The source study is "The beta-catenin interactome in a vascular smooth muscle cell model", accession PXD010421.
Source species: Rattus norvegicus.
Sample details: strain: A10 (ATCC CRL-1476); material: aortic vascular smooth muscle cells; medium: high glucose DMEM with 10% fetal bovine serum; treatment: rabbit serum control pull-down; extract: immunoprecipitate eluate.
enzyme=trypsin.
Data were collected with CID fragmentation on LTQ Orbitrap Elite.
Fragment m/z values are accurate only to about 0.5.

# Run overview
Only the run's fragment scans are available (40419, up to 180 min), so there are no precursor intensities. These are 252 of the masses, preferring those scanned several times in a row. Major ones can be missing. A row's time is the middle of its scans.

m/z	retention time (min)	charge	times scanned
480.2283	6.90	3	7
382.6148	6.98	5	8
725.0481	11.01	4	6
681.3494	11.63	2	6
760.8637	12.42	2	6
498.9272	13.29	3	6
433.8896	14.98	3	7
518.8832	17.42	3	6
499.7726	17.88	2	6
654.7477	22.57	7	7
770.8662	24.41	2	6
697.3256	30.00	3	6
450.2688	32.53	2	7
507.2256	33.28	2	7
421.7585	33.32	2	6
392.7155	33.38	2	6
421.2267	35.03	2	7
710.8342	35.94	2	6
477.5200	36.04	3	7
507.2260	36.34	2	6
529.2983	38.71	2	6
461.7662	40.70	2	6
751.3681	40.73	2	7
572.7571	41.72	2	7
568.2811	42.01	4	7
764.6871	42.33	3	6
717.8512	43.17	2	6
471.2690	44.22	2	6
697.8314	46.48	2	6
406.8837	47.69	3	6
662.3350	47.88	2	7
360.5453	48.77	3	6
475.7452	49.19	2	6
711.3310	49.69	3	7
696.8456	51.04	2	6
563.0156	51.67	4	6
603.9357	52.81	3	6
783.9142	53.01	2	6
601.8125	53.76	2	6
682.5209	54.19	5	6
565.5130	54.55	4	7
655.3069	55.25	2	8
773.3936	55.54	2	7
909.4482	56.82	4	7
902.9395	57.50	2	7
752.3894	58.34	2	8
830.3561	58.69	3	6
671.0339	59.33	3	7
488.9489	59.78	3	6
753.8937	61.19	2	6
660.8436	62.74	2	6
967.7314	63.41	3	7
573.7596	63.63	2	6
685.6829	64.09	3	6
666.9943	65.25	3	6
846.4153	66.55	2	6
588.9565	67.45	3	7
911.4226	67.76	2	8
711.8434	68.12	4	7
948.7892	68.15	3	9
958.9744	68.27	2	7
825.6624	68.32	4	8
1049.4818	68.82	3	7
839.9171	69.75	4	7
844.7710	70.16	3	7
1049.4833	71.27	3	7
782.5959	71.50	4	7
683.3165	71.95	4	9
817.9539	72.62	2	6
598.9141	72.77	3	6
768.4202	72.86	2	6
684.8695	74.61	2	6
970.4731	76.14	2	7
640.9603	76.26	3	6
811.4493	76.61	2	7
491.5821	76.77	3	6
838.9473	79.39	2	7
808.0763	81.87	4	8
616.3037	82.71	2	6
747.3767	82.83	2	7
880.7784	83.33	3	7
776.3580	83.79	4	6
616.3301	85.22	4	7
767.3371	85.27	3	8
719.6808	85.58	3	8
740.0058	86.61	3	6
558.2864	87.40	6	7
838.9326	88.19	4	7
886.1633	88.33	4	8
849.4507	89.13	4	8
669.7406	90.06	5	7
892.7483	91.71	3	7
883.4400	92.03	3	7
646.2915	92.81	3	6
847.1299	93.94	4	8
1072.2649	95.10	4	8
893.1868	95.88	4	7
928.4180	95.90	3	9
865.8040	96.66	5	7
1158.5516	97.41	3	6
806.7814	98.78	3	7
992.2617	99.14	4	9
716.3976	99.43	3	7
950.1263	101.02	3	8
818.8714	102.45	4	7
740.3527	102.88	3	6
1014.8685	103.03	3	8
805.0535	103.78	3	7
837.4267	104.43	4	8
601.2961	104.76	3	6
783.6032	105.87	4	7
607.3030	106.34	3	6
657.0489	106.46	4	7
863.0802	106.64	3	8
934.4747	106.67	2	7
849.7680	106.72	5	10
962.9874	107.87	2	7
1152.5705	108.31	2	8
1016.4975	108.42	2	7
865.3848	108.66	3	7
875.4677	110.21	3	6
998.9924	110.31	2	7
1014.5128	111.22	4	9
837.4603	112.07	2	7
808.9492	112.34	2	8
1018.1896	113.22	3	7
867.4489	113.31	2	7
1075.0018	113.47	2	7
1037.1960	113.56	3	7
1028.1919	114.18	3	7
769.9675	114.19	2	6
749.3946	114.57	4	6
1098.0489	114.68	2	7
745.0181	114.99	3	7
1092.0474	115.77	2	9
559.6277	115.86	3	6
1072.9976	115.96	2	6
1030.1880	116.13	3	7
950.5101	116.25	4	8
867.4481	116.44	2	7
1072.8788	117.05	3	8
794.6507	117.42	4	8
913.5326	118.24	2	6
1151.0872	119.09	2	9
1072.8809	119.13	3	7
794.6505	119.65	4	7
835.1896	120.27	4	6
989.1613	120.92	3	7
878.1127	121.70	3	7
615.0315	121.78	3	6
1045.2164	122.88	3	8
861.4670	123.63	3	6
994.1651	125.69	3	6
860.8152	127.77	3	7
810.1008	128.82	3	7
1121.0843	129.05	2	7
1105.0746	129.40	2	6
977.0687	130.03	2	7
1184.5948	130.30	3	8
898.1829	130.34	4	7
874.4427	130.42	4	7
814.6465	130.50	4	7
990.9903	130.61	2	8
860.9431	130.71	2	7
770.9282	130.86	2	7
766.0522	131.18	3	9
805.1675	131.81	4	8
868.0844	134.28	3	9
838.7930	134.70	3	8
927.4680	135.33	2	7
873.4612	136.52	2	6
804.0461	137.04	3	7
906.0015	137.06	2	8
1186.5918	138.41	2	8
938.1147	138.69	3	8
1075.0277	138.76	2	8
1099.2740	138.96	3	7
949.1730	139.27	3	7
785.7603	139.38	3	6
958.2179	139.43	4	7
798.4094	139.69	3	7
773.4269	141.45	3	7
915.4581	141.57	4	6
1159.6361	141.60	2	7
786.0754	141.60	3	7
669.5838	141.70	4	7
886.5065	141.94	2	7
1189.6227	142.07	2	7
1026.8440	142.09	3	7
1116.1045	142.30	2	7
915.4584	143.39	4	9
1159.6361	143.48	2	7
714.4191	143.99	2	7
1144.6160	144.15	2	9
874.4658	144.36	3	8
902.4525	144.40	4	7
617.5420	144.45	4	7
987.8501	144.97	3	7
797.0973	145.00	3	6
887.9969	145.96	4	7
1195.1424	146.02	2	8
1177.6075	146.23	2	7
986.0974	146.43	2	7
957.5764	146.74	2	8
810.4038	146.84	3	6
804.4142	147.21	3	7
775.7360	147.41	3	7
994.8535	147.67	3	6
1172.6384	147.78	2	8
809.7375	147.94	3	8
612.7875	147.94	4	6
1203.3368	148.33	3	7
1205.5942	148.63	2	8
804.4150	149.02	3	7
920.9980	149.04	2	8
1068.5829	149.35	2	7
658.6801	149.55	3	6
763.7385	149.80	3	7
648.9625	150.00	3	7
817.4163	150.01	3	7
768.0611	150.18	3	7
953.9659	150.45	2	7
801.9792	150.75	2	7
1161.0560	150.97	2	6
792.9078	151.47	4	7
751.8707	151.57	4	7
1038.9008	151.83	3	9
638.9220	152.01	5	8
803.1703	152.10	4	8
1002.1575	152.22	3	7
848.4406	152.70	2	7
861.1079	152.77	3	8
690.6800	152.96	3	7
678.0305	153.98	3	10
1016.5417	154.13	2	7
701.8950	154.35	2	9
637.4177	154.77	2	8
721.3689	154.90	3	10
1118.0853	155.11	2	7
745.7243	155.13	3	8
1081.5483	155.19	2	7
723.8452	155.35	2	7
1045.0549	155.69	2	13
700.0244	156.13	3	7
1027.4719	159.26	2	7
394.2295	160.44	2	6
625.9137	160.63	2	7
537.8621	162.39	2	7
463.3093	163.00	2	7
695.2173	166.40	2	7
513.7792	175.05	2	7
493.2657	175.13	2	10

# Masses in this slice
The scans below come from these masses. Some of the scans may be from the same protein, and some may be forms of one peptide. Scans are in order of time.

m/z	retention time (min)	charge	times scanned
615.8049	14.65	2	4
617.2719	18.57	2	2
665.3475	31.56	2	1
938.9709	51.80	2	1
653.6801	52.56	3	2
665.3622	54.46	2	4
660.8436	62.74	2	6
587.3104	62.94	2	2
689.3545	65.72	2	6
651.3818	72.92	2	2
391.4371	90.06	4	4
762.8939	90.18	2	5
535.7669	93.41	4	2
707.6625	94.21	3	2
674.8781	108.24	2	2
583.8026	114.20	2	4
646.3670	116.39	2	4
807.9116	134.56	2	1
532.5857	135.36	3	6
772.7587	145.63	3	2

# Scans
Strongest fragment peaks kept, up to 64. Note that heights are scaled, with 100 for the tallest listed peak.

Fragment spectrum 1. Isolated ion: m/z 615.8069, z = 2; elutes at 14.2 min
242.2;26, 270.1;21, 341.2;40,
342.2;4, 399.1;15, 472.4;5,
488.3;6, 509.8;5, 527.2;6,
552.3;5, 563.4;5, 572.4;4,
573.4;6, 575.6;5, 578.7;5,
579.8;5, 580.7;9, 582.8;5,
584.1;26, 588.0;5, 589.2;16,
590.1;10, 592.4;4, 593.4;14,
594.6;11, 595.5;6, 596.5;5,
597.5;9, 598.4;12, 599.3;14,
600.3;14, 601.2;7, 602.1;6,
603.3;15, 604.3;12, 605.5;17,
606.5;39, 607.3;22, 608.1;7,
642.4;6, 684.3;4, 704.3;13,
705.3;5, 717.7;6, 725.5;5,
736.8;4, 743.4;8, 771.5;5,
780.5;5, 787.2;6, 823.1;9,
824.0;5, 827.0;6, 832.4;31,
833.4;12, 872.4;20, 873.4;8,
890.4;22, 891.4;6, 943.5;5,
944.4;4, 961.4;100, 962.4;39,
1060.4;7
Candidates:
1) (+57.02)-IVEQDTM(+15.99)PPK (more likely than not, 80%)
2) something unlisted (less likely, 20%)
Protein: RNA helicase (Ddx3x, D4ADE8), if the peptide is right
Annotation: 341.2 = y3; 488.3 = y4; 589.2 = y5; 704.3 = y6; 832.4 = y7; 961.4 = y8; 1060.4 = y9; 270.1 = b2; 399.1 = b3; 527.2 = b4; 642.4 = b5; 743.4 = b6; 890.4 = b7; 943.5 = y8-H2O; 872.4 = b7-H2O; 242.2 = a2; 606.5 = p-H2O²⁺; 705.3 = y6 isotope; 833.4 = y7 isotope; 873.4 = b7-H2O isotope; 891.4 = b7 isotope; 962.4 = y8 isotope

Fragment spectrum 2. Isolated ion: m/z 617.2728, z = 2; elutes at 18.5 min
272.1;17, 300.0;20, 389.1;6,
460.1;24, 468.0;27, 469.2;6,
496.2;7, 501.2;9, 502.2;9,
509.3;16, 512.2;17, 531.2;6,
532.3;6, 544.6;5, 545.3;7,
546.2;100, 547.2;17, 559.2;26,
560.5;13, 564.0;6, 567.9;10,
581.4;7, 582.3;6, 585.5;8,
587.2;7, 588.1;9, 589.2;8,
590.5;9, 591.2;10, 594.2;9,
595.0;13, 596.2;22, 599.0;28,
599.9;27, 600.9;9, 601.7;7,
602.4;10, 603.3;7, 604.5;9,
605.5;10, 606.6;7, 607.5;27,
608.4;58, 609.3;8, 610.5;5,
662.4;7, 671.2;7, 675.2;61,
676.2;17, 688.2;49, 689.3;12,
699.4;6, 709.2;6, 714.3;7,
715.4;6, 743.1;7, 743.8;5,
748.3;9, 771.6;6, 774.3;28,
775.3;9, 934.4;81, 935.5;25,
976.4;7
Candidates:
1) (+57.02)-LEC(+57.02)VEPNC(+57.02)R (about even, 60%)
2) LE(+57.02)C(+57.02)VEPNC(+57.02)R (less likely, 10%)
3) something unlisted (less likely, 30%)
The site of the modification is ambiguous.
Protein: Large ribosomal subunit protein eL42 (Rpl36a, P83883), if the peptide is right
Annotation under the best match: 546.2 = y4; 675.2 = y5; 774.3 = y6; 934.4 = y7; 532.3 = y8²⁺; 300.0 = b2; 460.1 = b3; 559.2 = b4; 688.2 = b5; 272.1 = a2; 531.2 = a4; 608.4 = p-H2O²⁺; 547.2 = y4 isotope; 676.2 = y5 isotope; 689.3 = b5 isotope; 775.3 = y6 isotope; 935.5 = y7 isotope

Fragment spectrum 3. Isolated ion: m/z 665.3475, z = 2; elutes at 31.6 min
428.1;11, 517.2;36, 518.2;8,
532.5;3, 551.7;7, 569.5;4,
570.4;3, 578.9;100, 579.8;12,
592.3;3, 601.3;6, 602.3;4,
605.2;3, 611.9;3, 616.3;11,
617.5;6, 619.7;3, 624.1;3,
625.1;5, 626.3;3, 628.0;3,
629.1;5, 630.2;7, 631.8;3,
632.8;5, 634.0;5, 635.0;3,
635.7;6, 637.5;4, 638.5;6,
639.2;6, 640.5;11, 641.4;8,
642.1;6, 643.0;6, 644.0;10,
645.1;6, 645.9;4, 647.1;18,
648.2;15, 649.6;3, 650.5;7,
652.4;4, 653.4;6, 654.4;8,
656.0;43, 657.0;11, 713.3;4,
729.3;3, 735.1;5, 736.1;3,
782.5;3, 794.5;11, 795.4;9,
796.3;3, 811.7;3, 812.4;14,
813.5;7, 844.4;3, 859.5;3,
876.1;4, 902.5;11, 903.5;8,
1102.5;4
Candidates: unknown

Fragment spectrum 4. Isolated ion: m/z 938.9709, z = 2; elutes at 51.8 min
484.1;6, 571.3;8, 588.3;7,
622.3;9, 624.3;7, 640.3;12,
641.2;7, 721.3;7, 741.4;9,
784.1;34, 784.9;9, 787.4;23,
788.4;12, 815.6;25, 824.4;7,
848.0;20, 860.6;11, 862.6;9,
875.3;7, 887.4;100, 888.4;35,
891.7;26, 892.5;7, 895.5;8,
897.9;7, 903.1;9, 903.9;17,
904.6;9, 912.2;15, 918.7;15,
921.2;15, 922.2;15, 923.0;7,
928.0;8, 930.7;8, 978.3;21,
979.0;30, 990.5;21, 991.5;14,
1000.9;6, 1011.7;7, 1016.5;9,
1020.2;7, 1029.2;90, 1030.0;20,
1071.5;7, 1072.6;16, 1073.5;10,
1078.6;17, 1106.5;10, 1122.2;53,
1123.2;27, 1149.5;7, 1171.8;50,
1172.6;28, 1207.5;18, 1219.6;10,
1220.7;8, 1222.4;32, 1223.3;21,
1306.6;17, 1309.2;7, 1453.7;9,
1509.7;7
Candidates:
1) (+57.02)-VLVDSSFGQPTTQGEVR (highly likely, 85%)
2) something unlisted (less likely, 15%)
Protein: Cleavage and polyadenylation specificity factor subunit 1 (Cpsf1_predicted, A6HSB1)
Annotation: 588.3 = y5; 887.4 = y8; 1072.6 = y10; 1219.6 = y11; 1306.6 = y12; 484.1 = b4; 571.3 = b5; 862.6 = b8; 990.5 = b9; 640.3 = b6-H2O; 787.4 = b7-H2O; 788.4 = b7-H2O isotope; 888.4 = y8 isotope; 991.5 = b9 isotope; 1073.5 = y10 isotope; 1220.7 = y11 isotope

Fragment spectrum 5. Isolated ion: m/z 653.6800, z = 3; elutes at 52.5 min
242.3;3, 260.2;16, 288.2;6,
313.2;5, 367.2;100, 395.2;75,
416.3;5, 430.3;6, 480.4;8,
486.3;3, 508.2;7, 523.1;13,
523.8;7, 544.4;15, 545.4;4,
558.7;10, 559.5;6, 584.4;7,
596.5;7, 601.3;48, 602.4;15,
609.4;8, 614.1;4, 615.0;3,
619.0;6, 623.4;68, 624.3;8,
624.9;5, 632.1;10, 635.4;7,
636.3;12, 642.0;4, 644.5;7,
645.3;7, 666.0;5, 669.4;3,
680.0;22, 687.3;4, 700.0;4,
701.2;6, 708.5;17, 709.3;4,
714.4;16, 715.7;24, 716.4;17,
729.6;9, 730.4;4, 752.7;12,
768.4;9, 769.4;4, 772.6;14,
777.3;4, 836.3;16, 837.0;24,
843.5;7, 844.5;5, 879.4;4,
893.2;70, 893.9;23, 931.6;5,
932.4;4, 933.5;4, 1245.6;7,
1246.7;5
Candidates:
1) (+57.02)-VRPC(+57.02)VVYGGAEIGQQIR (more likely than not, 70%)
2) something unlisted (less likely, 30%)
Protein: RNA helicase (Ddx3x, D4ADE8), if the peptide is right
Annotation: 288.2 = y2; 416.3 = y3; 544.4 = y4; 601.3 = y5; 714.4 = y6; 843.5 = y7; 596.5 = y11²⁺; 313.2 = b2; 669.4 = b5; 768.4 = b6; 931.6 = b7; 523.1 = b9²⁺; 558.7 = b10²⁺; 1245.6 = b11; 623.4 = b11²⁺; 680.0 = b12²⁺; 708.5 = b13²⁺; 772.6 = b14²⁺; 836.3 = b15²⁺; 893.2 = b16²⁺; 545.4 = y4 isotope; 602.4 = y5 isotope; 769.4 = b6 isotope; 932.4 = b7 isotope; 1246.7 = b11 isotope

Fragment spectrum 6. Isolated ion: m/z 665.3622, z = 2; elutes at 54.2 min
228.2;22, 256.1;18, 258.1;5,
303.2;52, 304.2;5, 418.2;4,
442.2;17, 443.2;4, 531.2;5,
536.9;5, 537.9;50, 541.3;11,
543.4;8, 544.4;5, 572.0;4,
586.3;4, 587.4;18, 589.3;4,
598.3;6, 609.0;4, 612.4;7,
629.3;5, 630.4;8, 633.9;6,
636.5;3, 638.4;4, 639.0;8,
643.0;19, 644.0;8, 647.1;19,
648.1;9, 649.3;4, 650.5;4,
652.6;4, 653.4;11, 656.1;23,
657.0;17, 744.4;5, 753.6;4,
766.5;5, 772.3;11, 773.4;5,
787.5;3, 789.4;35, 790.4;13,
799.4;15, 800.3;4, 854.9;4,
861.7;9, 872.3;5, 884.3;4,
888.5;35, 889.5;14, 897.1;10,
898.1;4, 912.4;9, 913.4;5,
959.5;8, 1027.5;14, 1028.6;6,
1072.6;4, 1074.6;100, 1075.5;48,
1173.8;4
Candidates:
1) (+57.02)-VVWVEELDKR (about even, 40%)
2) (+57.02)-VVWVEEIDKR (about even, 40%)
3) something unlisted (less likely, 20%)
Leucine and isoleucine cannot be told apart here.
Protein: RNA helicase (Ddx3x, D4ADE8)
Annotation under the best match: 303.2 = y2; 418.2 = y3; 531.2 = y4; 789.4 = y6; 888.5 = y7; 1074.6 = y8; 537.9 = y8²⁺; 587.4 = y9²⁺; 256.1 = b2; 442.2 = b3; 541.3 = b4; 799.4 = b6; 912.4 = b7; 1027.5 = b8; 772.3 = y6-NH3; 228.2 = a2; 443.2 = b3 isotope; 773.4 = y6-NH3 isotope; 790.4 = y6 isotope; 800.3 = b6 isotope; 889.5 = y7 isotope; 913.4 = b7 isotope; 1028.6 = b8 isotope; 1075.5 = y8 isotope

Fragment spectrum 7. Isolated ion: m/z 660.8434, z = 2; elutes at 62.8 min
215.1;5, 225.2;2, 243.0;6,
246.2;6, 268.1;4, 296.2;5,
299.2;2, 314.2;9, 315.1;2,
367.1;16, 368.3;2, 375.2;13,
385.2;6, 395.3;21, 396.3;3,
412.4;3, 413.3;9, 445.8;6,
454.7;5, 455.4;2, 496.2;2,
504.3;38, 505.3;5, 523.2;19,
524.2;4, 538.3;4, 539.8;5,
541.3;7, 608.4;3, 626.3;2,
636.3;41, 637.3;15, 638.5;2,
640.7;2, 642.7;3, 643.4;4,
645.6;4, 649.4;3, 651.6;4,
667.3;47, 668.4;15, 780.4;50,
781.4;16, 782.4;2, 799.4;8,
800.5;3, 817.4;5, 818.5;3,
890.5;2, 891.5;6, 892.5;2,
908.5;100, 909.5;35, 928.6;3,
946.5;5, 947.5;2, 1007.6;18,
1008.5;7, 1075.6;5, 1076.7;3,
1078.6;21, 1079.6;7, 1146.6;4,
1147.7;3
Candidates:
1) ELAVQIYEEAR (almost certain, 99%)
Protein: RNA helicase (Ddx3x, D4ADE8)
Annotation: 246.2 = y2; 375.2 = y3; 504.3 = y4; 667.3 = y5; 780.4 = y6; 908.5 = y7; 454.7 = y7²⁺; 1007.6 = y8; 1078.6 = y9; 539.8 = y9²⁺; 314.2 = b3; 413.3 = b4; 541.3 = b5; 817.4 = b7; 946.5 = b8; 1075.6 = b9; 1146.6 = b10; 649.4 = y5-H2O; 890.5 = y7-H2O; 891.5 = y7-NH3; 225.2 = b2-H2O; 296.2 = b3-H2O; 395.3 = b4-H2O; 523.2 = b5-H2O; 636.3 = b6-H2O; 799.4 = b7-H2O; 928.6 = b8-H2O; 215.1 = a2; 385.2 = a4; 396.3 = b4-H2O isotope; 505.3 = y4 isotope; 668.4 = y5 isotope; 781.4 = y6 isotope; 818.5 = b7 isotope; 892.5 = y7-NH3 isotope; 909.5 = y7 isotope; 947.5 = b8 isotope; 1008.5 = y8 isotope; 1076.7 = b9 isotope; 1079.6 = y9 isotope; 1147.7 = b10 isotope

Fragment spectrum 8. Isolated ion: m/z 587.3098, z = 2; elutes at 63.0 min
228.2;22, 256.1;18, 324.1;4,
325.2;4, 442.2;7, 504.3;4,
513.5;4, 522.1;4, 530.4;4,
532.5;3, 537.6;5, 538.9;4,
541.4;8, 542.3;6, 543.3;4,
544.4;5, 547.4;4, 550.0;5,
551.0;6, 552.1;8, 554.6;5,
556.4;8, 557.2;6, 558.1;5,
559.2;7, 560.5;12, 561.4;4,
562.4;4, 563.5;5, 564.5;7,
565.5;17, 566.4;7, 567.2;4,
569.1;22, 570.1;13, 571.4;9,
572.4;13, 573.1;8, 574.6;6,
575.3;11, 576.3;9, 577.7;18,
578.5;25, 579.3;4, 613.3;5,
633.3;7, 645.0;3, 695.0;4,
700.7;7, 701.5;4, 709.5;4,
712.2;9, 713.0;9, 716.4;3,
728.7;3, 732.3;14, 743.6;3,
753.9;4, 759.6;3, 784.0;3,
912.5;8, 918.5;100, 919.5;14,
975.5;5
Candidates:
1) (+57.02)-VVWVEELDK (less likely, 25%)
2) (+57.02)-VVWVEEIDK (less likely, 25%)
3) something unlisted (about even, 50%)
Leucine and isoleucine cannot be told apart here.
Protein: RNA helicase (Ddx3x, D4ADE8), if the peptide is right
Annotation under the best match: 504.3 = y4; 633.3 = y5; 732.3 = y6; 918.5 = y7; 256.1 = b2; 442.2 = b3; 541.4 = b4; 912.5 = b7; 228.2 = a2; 578.5 = p-H2O²⁺; 919.5 = y7 isotope

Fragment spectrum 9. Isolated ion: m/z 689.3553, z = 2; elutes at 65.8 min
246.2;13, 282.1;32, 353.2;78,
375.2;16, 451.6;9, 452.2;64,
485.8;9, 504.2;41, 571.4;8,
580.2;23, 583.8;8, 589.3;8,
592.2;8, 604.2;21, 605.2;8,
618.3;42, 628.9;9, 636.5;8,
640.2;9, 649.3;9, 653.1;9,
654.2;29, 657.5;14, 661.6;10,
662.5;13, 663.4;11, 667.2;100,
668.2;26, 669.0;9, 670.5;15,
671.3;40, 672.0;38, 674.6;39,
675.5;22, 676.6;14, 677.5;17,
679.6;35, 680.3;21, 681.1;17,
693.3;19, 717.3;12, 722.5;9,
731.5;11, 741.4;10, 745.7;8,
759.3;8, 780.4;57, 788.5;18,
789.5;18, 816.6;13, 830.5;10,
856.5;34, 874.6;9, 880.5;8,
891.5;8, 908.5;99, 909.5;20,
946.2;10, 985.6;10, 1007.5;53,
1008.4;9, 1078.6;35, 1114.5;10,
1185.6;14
Compared with scan 7, this peptide measures about 57.02 Da heavier. The peaks in common include scan 7's y2, y3, y4, y5, y6, y7, y8 and y9.
Candidates:
1) E(+57.02)LAVQIYEEAR (about even, 55%)
2) something unlisted (about even, 45%)
Protein: RNA helicase (Ddx3x, D4ADE8), if the peptide is right
Annotation: 246.2 = y2; 375.2 = y3; 504.2 = y4; 667.2 = y5; 780.4 = y6; 908.5 = y7; 1007.5 = y8; 1078.6 = y9; 649.3 = y5-H2O; 282.1 = b2-H2O; 353.2 = b3-H2O; 452.2 = b4-H2O; 580.2 = b5-H2O; 693.3 = b6-H2O; 856.5 = b7-H2O; 985.6 = b8-H2O; 1114.5 = b9-H2O; 1185.6 = b10-H2O; 680.3 = p-H2O²⁺; 668.2 = y5 isotope; 909.5 = y7 isotope; 1008.4 = y8 isotope

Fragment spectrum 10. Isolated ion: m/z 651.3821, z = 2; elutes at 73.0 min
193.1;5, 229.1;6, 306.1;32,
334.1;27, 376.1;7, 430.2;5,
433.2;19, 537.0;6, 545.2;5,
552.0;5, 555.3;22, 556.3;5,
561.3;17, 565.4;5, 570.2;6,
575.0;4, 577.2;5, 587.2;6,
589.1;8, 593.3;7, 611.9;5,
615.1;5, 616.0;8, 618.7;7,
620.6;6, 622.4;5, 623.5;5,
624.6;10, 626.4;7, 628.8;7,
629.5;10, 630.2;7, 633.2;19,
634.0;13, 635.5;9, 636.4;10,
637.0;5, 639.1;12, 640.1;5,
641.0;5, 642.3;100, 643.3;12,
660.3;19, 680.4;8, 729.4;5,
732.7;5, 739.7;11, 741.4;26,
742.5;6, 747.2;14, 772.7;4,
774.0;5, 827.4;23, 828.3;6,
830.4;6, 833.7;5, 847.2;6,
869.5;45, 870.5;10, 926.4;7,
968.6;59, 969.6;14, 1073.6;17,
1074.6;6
Candidates:
1) (+57.02)-YIVQVSPLGIR (more likely than not, 70%)
2) something unlisted (less likely, 30%)
Protein: Cleavage and polyadenylation specificity factor subunit 1 (Cpsf1_predicted, A6HSB1), if the peptide is right
Annotation: 555.3 = y5; 741.4 = y7; 869.5 = y8; 968.6 = y9; 334.1 = b2; 433.2 = b3; 561.3 = b4; 660.3 = b5; 747.2 = b6; 729.4 = b6-H2O; 827.4 = b7-NH3; 193.1 = a1; 306.1 = a2; 556.3 = y5 isotope; 742.5 = y7 isotope; 828.3 = b7-NH3 isotope; 870.5 = y8 isotope; 969.6 = y9 isotope

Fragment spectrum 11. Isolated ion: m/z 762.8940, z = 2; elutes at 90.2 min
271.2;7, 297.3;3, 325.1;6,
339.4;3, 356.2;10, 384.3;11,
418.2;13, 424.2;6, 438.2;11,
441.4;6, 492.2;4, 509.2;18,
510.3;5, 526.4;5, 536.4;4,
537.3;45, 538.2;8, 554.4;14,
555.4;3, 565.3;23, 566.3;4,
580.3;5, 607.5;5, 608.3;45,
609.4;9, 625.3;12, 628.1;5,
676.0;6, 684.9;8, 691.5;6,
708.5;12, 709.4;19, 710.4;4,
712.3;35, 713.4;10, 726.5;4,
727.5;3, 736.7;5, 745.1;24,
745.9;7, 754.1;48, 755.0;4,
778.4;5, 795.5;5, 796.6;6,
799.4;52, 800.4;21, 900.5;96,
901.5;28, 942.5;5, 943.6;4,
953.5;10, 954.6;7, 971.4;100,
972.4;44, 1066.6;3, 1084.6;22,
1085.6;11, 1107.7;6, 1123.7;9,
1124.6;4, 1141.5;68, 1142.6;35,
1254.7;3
Candidates:
1) VGNLGLATSFFNER (almost certain, 99%)
Protein: RNA helicase (Ddx3x, D4ADE8)
Annotation: 418.2 = y3; 565.3 = y4; 712.3 = y5; 799.4 = y6; 900.5 = y7; 971.4 = y8; 1084.6 = y9; 1141.5 = y10; 1254.7 = y11; 684.9 = y12²⁺; 271.2 = b3; 384.3 = b4; 441.4 = b5; 554.4 = b6; 625.3 = b7; 726.5 = b8; 1107.7 = b11; 953.5 = y8-H2O; 1066.6 = y9-H2O; 424.2 = b5-NH3; 536.4 = b6-H2O; 537.3 = b6-NH3; 608.3 = b7-NH3; 708.5 = b8-H2O; 709.4 = b8-NH3; 795.5 = b9-H2O; 796.6 = b9-NH3; 942.5 = b10-H2O; 356.2 = a4; 526.4 = a6; 754.1 = p-H2O²⁺; 538.2 = b6-NH3 isotope; 555.4 = b6 isotope; 566.3 = y4 isotope; 609.4 = b7-NH3 isotope; 710.4 = b8-NH3 isotope; 713.4 = y5 isotope; 800.4 = y6 isotope; 901.5 = y7 isotope; 954.6 = y8-H2O isotope; 972.4 = y8 isotope; 1085.6 = y9 isotope; 1142.6 = y10 isotope

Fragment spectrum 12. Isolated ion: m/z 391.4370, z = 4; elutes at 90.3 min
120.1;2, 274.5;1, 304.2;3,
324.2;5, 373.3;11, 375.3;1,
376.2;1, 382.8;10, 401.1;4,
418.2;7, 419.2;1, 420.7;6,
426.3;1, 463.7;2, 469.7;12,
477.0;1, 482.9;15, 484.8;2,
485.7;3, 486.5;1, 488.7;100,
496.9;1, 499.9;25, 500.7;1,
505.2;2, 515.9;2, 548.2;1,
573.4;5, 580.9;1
Candidates: no confident match

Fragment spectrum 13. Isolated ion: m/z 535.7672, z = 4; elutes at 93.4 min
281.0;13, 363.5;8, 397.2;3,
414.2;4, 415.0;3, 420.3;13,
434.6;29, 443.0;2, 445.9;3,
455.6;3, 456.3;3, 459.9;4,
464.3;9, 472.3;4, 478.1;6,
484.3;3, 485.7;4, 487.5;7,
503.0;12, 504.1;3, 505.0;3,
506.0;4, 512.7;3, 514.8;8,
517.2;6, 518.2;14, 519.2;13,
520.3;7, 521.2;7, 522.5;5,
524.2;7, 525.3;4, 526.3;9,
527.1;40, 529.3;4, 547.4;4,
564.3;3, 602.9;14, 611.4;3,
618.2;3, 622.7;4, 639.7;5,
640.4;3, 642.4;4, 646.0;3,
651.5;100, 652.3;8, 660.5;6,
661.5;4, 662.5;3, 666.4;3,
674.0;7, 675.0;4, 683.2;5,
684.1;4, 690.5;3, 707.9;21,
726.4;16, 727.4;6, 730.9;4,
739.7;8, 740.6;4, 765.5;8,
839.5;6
Candidates:
1) HVINFDLPSDIEEYVH(+57.02)R (less likely, 20%)
2) HVINFDLPSDIEE(+57.02)YVHR (less likely, 10%)
3) HVINFDLPSD(+57.02)IEEYVHR (less likely, 5%)
4) HVINFDLPSDIE(+57.02)EYVHR (less likely, 5%)
5) something unlisted (about even, 60%)
The site of the modification is ambiguous.
Protein: RNA helicase (Ddx3x, D4ADE8), if the peptide is right
Annotation under the best match: 602.9 = y9²⁺; 651.5 = y10²⁺; 434.6 = y10³⁺; 707.9 = y11²⁺; 464.3 = b4; 611.4 = b5; 726.4 = b6; 839.5 = b7; 420.3 = b7²⁺; 727.4 = b6 isotope

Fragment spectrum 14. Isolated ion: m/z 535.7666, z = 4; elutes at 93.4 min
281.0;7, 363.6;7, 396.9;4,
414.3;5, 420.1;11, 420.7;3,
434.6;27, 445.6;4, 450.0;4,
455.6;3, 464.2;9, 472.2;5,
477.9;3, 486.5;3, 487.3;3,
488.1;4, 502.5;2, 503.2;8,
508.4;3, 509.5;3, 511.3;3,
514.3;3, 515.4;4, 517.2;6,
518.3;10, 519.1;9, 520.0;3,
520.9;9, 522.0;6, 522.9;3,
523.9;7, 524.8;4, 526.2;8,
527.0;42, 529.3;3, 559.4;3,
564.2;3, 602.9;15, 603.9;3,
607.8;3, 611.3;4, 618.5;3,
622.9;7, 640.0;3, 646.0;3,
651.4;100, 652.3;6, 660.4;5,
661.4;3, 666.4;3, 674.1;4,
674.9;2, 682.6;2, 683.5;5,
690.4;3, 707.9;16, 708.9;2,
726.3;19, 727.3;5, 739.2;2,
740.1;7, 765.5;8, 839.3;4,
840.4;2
Candidates:
1) HVINFDLPSDIEEYVH(+57.02)R (less likely, 35%)
2) HVINFDLPSDIEE(+57.02)YVHR (less likely, 15%)
3) HVINFDLPSDIE(+57.02)EYVHR (less likely, 10%)
4) HVINFDLPSD(+57.02)IEEYVHR (less likely, 10%)
5) something unlisted (less likely, 30%)
The site of the modification is ambiguous.
Protein: RNA helicase (Ddx3x, D4ADE8), if the peptide is right
Annotation under the best match: 602.9 = y9²⁺; 651.4 = y10²⁺; 434.6 = y10³⁺; 707.9 = y11²⁺; 765.5 = y12²⁺; 464.2 = b4; 611.3 = b5; 726.3 = b6; 420.1 = b7²⁺; 503.2 = b9-H2O²⁺; 727.3 = b6 isotope

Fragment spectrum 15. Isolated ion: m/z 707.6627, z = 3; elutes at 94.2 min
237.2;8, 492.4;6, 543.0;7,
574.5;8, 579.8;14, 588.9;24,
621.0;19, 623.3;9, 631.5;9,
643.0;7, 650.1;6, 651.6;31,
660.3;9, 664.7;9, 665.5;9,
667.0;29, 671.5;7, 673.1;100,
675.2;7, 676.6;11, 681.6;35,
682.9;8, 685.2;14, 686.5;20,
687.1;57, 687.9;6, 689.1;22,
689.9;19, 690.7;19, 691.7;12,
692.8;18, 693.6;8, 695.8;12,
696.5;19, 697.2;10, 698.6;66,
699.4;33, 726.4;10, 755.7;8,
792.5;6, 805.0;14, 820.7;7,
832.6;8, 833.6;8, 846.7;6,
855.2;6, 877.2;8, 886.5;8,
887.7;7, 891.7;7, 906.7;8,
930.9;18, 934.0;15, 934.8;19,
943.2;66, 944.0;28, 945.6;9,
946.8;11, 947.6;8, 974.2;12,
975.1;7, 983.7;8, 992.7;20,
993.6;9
Candidates: unassigned

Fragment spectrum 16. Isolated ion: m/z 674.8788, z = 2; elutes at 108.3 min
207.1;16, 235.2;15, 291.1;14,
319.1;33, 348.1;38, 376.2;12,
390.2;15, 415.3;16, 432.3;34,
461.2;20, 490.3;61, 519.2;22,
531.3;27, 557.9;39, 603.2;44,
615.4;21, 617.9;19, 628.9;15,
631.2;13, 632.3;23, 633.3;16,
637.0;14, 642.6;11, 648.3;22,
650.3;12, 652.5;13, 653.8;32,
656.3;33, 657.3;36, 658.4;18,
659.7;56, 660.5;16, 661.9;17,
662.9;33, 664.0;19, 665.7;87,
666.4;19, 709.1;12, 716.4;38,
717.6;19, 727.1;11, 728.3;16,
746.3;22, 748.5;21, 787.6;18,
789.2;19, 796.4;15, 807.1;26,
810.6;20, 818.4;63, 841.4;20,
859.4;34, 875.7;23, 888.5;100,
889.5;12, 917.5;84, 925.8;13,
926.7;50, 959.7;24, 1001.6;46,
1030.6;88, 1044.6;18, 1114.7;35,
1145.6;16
Candidates:
1) SFLLD(+57.02)LLNATGK (highly likely, 90%)
Protein: RNA helicase (Ddx3x, D4ADE8)
Annotation: 376.2 = y4; 490.3 = y5; 603.2 = y6; 716.4 = y7; 888.5 = y8; 1001.6 = y9; 1114.7 = y10; 557.9 = y10²⁺; 235.2 = b2; 348.1 = b3; 461.2 = b4; 746.3 = b6; 859.4 = b7; 1044.6 = b9; 1145.6 = b10; 728.3 = b6-H2O; 841.4 = b7-H2O; 207.1 = a2; 665.7 = p-H2O²⁺; 717.6 = y7 isotope; 889.5 = y8 isotope

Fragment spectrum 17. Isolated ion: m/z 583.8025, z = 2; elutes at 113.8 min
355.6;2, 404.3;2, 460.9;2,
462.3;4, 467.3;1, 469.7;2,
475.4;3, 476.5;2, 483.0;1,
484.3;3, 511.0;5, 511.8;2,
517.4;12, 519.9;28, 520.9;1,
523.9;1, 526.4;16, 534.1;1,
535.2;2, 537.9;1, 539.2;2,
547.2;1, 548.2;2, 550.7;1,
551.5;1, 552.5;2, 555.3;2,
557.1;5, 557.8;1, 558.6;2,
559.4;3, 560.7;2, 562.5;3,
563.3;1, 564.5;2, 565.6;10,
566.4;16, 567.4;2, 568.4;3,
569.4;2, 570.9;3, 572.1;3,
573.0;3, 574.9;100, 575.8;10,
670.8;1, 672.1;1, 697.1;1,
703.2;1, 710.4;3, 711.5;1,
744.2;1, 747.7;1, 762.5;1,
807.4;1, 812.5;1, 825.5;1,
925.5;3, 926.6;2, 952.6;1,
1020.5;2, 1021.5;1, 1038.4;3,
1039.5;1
Candidates:
1) DLLDLLVEAK + a calcium ion in place of two protons (+37.947 Da) (site open) (highly likely, 90%)
Protein: RNA helicase (Ddx3x, D4ADE8)
Annotation: 559.4 = y5; 469.7 = y8²⁺; 526.4 = y9²⁺; 517.4 = y9-H2O²⁺; 574.9 = p-H2O²⁺

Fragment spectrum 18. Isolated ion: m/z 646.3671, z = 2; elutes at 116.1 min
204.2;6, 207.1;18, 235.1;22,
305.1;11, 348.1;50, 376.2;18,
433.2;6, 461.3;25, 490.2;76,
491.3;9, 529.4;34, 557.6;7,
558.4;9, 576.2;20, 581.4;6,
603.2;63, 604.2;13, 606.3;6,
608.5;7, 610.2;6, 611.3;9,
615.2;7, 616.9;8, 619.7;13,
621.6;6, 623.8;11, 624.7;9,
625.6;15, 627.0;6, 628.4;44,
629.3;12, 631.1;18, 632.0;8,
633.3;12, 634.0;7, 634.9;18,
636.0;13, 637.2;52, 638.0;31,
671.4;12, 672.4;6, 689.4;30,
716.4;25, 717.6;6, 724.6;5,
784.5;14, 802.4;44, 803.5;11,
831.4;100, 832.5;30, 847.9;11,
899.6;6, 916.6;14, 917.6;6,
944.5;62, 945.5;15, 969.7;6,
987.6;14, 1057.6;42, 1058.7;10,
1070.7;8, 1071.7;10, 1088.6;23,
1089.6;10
Compared with scan 16, this peptide measures about 57.02 Da lighter. Recurring here: that scan's b2, b3, b4, y4, y5, y6 and y7. Moved by the same mass: scan 16's b6 to 689.4, b7 to 802.4, b9 to 987.6, b10 to 1088.6, y8 to 831.4.
Candidates:
1) SFLLDLLNATGK (almost certain, 99%)
Protein: RNA helicase (Ddx3x, D4ADE8)
Annotation: 204.2 = y2; 305.1 = y3; 376.2 = y4; 490.2 = y5; 603.2 = y6; 716.4 = y7; 831.4 = y8; 944.5 = y9; 1057.6 = y10; 529.4 = y10²⁺; 235.1 = b2; 348.1 = b3; 461.3 = b4; 576.2 = b5; 689.4 = b6; 802.4 = b7; 916.6 = b8; 987.6 = b9; 1088.6 = b10; 558.4 = b5-H2O; 671.4 = b6-H2O; 784.5 = b7-H2O; 899.6 = b8-NH3; 1070.7 = b10-H2O; 207.1 = a2; 433.2 = a4; 637.2 = p-H2O²⁺; 491.3 = y5 isotope; 604.2 = y6 isotope; 672.4 = b6-H2O isotope; 717.6 = y7 isotope; 803.5 = b7 isotope; 832.5 = y8 isotope; 917.6 = b8 isotope; 945.5 = y9 isotope; 1058.7 = y10 isotope; 1089.6 = b10 isotope

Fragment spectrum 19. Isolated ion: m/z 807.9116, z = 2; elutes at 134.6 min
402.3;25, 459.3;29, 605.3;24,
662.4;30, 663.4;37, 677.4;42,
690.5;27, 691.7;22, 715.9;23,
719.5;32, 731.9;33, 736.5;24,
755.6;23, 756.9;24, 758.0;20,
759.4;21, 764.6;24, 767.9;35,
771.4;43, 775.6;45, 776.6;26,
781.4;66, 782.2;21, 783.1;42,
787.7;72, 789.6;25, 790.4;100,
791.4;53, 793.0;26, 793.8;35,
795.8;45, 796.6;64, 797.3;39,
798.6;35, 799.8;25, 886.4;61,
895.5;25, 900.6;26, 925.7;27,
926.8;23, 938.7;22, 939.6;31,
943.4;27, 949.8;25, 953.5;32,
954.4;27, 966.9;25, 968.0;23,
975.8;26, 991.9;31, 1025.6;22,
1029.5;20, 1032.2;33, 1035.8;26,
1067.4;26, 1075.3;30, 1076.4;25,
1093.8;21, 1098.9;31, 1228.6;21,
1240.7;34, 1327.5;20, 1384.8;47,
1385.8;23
Candidates: no reliable match

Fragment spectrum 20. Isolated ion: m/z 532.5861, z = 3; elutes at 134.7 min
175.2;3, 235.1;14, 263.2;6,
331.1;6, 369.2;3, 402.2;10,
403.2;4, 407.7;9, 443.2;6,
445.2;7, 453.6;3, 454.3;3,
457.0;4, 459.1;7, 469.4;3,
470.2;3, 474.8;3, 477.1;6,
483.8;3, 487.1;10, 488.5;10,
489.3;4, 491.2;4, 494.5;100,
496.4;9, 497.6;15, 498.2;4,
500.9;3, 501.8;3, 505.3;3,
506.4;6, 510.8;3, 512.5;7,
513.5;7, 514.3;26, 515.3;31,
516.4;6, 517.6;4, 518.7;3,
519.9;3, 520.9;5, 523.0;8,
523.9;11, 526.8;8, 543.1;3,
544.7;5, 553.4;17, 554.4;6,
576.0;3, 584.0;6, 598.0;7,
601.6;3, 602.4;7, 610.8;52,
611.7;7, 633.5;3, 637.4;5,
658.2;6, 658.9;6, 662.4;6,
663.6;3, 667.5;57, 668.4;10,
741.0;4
Candidates:
1) DFLDEYIFLAVGR plus a calcium ion in place of two protons (+37.947 Da), site not determined (highly likely, 90%)
Protein: RNA helicase (Ddx3x, D4ADE8)
Annotation: 175.2 = y1; 331.1 = y3; 402.2 = y4; 515.3 = y5; 662.4 = y6; 553.4 = y9²⁺; 610.8 = y10²⁺; 667.5 = y11²⁺; 263.2 = b2; 491.2 = b4; 658.2 = b5; 235.1 = a2; 516.4 = y5 isotope

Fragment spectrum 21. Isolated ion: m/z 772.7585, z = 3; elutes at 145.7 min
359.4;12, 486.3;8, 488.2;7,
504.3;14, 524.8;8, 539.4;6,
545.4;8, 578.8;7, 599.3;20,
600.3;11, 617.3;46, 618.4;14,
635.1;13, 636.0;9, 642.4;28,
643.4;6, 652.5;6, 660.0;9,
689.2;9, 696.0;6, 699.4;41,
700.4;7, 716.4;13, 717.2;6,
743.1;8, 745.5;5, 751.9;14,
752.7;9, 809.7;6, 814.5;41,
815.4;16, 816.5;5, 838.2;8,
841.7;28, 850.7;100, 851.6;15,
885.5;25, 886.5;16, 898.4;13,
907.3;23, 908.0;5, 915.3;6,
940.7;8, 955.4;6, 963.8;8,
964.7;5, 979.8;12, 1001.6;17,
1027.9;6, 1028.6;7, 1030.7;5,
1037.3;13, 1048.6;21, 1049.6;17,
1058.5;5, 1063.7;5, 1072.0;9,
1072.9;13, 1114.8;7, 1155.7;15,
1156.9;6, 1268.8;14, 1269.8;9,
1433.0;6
Candidates:
1) TAAFLLPILSQIYADGPGEALR (almost certain, 99%)
Protein: RNA helicase (Ddx3x, D4ADE8)
Annotation: 359.4 = y3; 488.2 = y4; 545.4 = y5; 642.4 = y6; 699.4 = y7; 814.5 = y8; 885.5 = y9; 1048.6 = y10; 524.8 = y10²⁺; 689.2 = y13²⁺; 745.5 = y14²⁺; 850.7 = y16²⁺; 907.3 = y17²⁺; 963.8 = y18²⁺; 1037.3 = y19²⁺; 1072.9 = y20²⁺; 504.3 = b5; 617.3 = b6; 940.7 = b9; 1155.7 = b11; 1268.8 = b12; 635.1 = b12²⁺; 716.4 = b13²⁺; 751.9 = b14²⁺; 838.2 = b16²⁺; 979.8 = b19²⁺; 841.7 = y16-H2O²⁺; 1063.7 = y20-H2O²⁺; 486.3 = b5-H2O; 743.1 = b14-H2O²⁺; 618.4 = b6 isotope; 643.4 = y6 isotope; 700.4 = y7 isotope; 815.4 = y8 isotope; 1049.6 = y10 isotope; 1156.9 = b11 isotope; 1269.8 = b12 isotope

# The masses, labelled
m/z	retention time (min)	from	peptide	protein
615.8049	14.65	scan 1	(+57.02)-IVEQDTM(+15.99)PPK (uncertain)	Ddx3x, if the peptide is right
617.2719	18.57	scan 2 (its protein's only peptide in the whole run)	(+57.02)-LEC(+57.02)VEPNC(+57.02)R (uncertain)	Rpl36a, if the peptide is right (rests on one peptide)
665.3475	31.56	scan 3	no label	-
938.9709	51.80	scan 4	(+57.02)-VLVDSSFGQPTTQGEVR	Cleavage and polyadenylation specificity factor subunit 1 (A6HSB1)
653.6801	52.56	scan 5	(+57.02)-VRPC(+57.02)VVYGGAEIGQQIR (uncertain)	Ddx3x, if the peptide is right
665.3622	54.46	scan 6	(+57.02)-VVWVEELDKR (I or L uncertain)	Ddx3x
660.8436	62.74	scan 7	ELAVQIYEEAR	Ddx3x
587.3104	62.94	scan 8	(+57.02)-VVWVEELDK (only a guess)	Ddx3x, if the peptide is right
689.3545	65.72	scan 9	E(+57.02)LAVQIYEEAR (uncertain)	Ddx3x, if the peptide is right
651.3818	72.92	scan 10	(+57.02)-YIVQVSPLGIR (uncertain)	Cleavage and polyadenylation specificity factor subunit 1 (A6HSB1), if the peptide is right
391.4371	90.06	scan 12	no label	-
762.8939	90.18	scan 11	VGNLGLATSFFNER	Ddx3x
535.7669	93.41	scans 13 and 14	HVINFDLPSDIEEYVH(+57.02)R (only a guess)	Ddx3x, if the peptide is right
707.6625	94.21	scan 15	no label	-
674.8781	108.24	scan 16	SFLLD(+57.02)LLNATGK	Ddx3x
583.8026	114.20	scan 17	DLLDLLVEAK, carrying a calcium ion in place of two protons (+37.947 Da) at an undetermined site	Ddx3x
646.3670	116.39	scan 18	SFLLDLLNATGK	Ddx3x
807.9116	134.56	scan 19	no label	-
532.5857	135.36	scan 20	DFLDEYIFLAVGR, carrying a calcium ion in place of two protons (+37.947 Da) at an undetermined site	Ddx3x
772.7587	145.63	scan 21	TAAFLLPILSQIYADGPGEALR	Ddx3x

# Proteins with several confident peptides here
- Scans 6, 7, 11, 16, 17, 18, 20 and 21: 7 peptides of RNA helicase (Ddx3x, D4ADE8). These scans cover residues 231-252, 277-287, 395-407, 419-440, 535-548 and 555-564 of its 662 residues. Scans 1, 5, 8, 9, 13 and 14 may belong here too.